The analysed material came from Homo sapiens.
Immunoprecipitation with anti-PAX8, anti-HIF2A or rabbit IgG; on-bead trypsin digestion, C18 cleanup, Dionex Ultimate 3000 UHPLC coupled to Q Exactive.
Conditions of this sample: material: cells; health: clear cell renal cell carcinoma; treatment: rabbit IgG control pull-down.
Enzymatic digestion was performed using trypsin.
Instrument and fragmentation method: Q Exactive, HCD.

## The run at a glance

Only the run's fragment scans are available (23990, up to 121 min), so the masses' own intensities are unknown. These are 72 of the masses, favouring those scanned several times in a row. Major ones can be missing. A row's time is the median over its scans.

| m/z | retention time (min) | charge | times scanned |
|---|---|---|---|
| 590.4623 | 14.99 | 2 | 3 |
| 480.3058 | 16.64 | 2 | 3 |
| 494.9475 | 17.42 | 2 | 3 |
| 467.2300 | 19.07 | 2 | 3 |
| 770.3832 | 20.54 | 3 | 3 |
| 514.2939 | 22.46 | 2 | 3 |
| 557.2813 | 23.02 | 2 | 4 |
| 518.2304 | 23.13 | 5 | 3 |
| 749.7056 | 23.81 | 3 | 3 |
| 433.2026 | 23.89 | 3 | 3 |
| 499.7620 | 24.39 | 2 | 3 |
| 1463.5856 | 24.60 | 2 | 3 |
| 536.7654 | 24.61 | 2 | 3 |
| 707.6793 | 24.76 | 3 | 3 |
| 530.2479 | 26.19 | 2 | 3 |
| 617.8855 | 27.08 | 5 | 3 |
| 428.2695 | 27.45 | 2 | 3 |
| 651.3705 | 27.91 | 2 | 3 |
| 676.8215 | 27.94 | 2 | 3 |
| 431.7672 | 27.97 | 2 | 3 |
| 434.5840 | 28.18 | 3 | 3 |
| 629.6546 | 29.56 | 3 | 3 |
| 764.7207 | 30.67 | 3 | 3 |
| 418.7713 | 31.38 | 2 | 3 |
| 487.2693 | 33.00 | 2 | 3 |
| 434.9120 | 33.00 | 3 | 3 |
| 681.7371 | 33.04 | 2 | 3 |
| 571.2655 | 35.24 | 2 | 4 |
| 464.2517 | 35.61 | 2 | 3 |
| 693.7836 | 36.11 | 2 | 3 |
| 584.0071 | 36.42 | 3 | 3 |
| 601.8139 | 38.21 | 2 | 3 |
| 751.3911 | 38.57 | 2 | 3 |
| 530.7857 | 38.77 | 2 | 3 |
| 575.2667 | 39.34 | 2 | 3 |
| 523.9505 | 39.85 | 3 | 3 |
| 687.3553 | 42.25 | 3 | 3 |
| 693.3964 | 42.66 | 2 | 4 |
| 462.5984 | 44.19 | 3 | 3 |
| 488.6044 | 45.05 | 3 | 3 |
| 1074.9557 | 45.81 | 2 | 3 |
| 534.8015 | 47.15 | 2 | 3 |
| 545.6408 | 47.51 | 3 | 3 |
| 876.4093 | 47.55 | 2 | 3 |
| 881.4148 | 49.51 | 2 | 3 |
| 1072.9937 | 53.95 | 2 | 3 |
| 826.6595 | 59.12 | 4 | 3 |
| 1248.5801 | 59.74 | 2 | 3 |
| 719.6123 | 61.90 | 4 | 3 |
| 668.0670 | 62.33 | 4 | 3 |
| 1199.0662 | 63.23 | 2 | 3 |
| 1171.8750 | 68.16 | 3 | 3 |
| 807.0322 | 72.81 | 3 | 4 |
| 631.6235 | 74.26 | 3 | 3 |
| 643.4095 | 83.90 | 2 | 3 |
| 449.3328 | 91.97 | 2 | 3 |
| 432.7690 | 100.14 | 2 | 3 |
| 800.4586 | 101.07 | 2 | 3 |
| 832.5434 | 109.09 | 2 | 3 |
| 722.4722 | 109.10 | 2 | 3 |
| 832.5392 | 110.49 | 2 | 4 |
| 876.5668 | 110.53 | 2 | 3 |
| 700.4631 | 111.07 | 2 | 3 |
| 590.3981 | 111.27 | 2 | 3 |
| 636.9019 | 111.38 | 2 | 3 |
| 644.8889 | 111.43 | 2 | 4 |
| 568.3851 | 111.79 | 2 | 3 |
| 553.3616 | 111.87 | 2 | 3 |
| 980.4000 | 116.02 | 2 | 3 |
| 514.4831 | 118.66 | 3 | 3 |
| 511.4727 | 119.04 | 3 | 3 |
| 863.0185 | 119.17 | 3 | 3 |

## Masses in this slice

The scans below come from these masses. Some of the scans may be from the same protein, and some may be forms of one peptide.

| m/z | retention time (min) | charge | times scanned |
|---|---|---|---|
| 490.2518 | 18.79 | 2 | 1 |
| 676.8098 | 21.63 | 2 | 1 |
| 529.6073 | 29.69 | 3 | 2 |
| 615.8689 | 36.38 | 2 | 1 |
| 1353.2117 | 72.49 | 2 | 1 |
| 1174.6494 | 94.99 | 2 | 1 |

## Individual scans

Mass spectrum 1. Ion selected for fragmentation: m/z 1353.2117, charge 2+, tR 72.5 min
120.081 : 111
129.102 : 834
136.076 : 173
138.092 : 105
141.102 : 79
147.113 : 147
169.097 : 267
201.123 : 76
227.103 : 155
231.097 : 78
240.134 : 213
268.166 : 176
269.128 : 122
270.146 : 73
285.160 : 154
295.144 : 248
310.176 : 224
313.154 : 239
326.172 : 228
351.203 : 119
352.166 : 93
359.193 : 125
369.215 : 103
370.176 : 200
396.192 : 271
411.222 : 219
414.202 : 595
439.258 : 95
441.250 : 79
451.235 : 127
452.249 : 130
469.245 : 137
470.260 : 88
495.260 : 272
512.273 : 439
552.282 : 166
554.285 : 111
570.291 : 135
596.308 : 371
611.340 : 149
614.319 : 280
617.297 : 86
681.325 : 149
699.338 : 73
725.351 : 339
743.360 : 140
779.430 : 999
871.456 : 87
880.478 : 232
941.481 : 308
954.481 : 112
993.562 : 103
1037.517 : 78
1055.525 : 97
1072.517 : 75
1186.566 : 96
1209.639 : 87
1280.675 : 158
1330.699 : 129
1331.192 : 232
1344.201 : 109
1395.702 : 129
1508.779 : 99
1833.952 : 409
Marked peaks:
- 370.176: y3-17
- 1280.675: y13
- 554.285: b7
- 1344.201: prec-17^2
- 1209.639: y12
- 270.146: b3
Peptide call: TPAAAAAMNLASPRTAVAPSAVNLADPR picked at isotope +1
Match confidence: 45%
Competing matches: TPAAAAAMN[Deamidated]LASPRTAVAPSAVNLADPR 10%; PGLPAM[Oxidation]ALLTALDDTLPEEAQGPGRR 10%; something unlisted 35%
Source protein: Serine/arginine repetitive matrix protein 2 (SRRM2, Q9UQ35), if the peptide is right

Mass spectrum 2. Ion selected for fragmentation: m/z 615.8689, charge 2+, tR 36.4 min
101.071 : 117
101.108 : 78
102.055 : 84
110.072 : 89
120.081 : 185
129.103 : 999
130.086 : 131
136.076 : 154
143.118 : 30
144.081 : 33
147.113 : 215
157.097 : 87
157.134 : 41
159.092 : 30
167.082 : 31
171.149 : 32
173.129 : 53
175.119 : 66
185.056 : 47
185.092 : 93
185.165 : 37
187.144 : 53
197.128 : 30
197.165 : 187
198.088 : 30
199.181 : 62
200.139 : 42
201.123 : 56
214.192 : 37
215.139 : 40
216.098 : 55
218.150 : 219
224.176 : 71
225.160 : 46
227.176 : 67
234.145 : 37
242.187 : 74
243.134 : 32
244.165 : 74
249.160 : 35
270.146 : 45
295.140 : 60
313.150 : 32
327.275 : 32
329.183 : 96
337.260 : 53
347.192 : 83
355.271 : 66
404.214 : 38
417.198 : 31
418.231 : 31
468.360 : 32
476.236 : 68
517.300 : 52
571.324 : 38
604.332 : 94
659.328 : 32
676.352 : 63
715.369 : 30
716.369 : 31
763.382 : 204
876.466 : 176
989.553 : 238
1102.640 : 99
Marked peaks:
- 989.553: y9
- 763.382: y7
- 876.466: y8
- 1102.640: y10
- 101.108: a1
- 242.187: b2
- 224.176: b2-18
- 355.271: b3
- 175.119: y1
- 337.260: b3-18
- 225.160: b2-17
- 214.192: a2
- 468.360: b4
- 327.275: a3
Peptide call: KLIIVASQ[Deamidated]AMR
Match confidence: 90%
Source protein: General transcription factor 3C polypeptide 1 (GTF3C1, Q12789)

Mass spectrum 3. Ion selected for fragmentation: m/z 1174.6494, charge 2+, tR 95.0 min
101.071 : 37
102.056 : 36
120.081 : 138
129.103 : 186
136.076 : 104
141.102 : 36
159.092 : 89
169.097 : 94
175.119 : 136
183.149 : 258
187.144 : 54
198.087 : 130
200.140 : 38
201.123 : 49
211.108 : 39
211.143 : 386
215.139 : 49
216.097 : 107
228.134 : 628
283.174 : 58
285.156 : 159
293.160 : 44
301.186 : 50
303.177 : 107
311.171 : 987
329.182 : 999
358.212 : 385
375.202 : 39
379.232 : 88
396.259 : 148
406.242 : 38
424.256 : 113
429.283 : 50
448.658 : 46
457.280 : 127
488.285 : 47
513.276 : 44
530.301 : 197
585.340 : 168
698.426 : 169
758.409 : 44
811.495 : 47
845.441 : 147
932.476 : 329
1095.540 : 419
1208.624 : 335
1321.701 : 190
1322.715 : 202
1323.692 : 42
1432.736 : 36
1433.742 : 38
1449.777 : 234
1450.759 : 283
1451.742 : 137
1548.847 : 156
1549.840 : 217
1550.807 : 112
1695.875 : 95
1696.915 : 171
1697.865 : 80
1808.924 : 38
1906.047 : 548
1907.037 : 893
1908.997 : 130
Marked peaks:
- 329.182: b3
- 311.171: b3-18
- 1907.037: y16+i
- 228.134: b2
- 1906.047: y16
- 1095.540: y9
- 211.143: int. IP
- 358.212: int. PLF
- 1208.624: y10
- 932.476: y8
- 183.149: int. IP-28
- 1449.777: y12
- 1549.840: y13+i
- 1322.715: y11+i
- 530.301: y4
- 1321.701: y11
- 698.426: int. PLFVQL
- 585.340: int. PLFVQ
- 1548.847: y13
- 845.441: y7
- 120.081: imm. F
- 175.119: y1
- 198.087: int. NT-18
- 457.280: int. PLFV
- 424.256: b4-18
- 303.177: y2
- 216.097: int. NT
- 136.076: imm. Y
- 1695.875: y14
- 187.144: int. TI-28
- 301.186: a3
- 215.139: int. TI
- 488.285: int. LFVQ
- 513.276: y4-17
- 758.409: y6
- 375.202: int. FVQ
- 211.108: b2-17
- 1433.742: y12-17+i
- 200.140: a2
- 101.071: imm. Q
- 1432.736: y12-17
- 102.056: imm. E
Peptide call: LNTIPLFVQLLYSSVENIQR picked at isotope +1
Match confidence: 60%
Competing matches: LNTIPLFVQ[Deamidated]LLYSSVENIQR 25%; something unlisted 15%
Either deamidation, or the instrument picked a heavier isotope.
Source protein: Junction plakoglobin (JUP, P14923)

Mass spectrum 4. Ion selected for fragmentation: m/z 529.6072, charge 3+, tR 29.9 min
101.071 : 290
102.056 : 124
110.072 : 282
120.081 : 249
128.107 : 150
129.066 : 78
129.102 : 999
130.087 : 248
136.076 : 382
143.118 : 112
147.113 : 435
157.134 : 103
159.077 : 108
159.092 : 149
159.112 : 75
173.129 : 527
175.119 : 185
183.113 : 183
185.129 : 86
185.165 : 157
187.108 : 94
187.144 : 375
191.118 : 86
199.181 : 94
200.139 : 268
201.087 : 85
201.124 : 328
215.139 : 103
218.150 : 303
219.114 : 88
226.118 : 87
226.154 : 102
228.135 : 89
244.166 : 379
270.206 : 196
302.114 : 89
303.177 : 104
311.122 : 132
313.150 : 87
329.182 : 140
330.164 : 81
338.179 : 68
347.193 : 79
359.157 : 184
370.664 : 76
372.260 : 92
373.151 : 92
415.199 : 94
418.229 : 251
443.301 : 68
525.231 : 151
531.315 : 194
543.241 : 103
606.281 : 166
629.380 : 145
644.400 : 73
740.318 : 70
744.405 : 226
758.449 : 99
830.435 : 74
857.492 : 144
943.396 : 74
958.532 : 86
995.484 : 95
Marked peaks: no ion series assigned
Peptide call: no confident match

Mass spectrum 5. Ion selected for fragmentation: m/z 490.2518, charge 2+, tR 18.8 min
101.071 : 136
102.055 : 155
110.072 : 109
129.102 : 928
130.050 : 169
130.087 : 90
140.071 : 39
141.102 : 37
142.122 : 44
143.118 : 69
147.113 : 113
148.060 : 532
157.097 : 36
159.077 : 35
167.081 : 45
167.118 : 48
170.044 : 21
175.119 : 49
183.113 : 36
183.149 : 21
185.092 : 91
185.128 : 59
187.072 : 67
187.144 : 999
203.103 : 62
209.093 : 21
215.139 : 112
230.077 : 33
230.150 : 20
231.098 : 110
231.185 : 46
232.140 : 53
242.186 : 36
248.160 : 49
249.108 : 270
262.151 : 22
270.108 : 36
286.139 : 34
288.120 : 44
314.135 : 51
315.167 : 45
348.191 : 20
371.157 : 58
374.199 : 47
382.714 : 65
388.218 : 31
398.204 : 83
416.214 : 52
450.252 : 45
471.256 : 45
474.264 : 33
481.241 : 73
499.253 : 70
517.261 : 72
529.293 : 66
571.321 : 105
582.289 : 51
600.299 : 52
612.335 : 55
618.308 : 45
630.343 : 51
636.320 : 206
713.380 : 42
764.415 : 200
Marked peaks:
- 187.144: a2
- 148.060: y1
- 249.108: y2
- 130.050: y1-18
- 102.055: imm. E
- 215.139: b2
- 231.098: y2-18
- 481.241: prec-18^2
- 529.293: b5
- 612.335: b6-18
- 416.214: int. KGET
- 630.343: b6
- 315.167: int. KGE
- 288.120: int. GET
- 713.380: b7-18
- 270.108: int. GET-18
Peptide call: TLKGETTTE
Match confidence: 99%
Source protein: Immunoglobulin G-binding protein G (spg, P06654, Streptococcus sp.), a common contaminant

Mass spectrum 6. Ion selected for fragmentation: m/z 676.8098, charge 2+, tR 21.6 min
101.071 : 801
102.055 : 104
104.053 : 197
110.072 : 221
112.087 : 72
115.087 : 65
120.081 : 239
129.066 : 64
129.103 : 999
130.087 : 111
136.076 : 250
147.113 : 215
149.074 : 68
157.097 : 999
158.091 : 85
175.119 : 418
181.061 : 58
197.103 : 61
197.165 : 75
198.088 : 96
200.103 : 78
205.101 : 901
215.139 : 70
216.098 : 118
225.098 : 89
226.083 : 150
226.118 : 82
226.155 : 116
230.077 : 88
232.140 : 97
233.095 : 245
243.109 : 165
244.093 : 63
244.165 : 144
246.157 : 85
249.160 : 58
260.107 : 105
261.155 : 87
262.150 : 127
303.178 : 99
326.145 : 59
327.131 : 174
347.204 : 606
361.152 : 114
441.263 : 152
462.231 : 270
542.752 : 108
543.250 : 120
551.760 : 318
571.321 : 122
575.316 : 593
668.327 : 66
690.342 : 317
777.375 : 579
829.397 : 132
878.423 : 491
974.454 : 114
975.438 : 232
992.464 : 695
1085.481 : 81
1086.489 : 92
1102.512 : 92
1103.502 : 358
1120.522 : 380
Marked peaks:
- 205.101: a2
- 101.071: imm. Q
- 992.464: y9
- 347.204: y3
- 575.316: y5
- 777.375: y7
- 878.423: y8
- 175.119: y1
- 1120.522: y10
- 1103.502: y10-17
- 551.760: y10-18^2
- 690.342: y6
- 462.231: y4
- 233.095: b2
- 975.438: y9-17
- 104.053: imm. M
- 243.109: int. QN
- 216.098: int. NT
- 974.454: y9-18
- 361.152: b3
- 260.107: int. MQ
- 198.088: int. NT-18
- 1102.512: y10-18
- 158.091: y1-17
- 246.157: y2
- 112.087: imm. R-17
Peptide call: TMQNTSDLDTAR
Match confidence: 99%
Source protein: Junction plakoglobin (JUP, P14923)

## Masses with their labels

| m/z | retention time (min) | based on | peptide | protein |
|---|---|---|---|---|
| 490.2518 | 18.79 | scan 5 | TLKGETTTE | spg of Streptococcus sp., a contaminant |
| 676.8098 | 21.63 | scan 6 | TMQNTSDLDTAR | JUP |
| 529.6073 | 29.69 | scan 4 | unknown | - |
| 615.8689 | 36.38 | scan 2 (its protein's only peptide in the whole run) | KLIIVASQ[Deamidated]AMR | GTF3C1 (rests on one peptide) |
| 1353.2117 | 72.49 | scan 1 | TPAAAAAMNLASPRTAVAPSAVNLADPR picked at isotope +1 (only a guess) | SRRM2, if the peptide is right |
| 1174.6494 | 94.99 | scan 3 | LNTIPLFVQLLYSSVENIQR picked at isotope +1 (uncertain) | JUP |

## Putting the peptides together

- Scans 3 and 6: 2 peptides of Junction plakoglobin (JUP, P14923). These scans cover residues 192-203 and 583-602 of its 745 residues.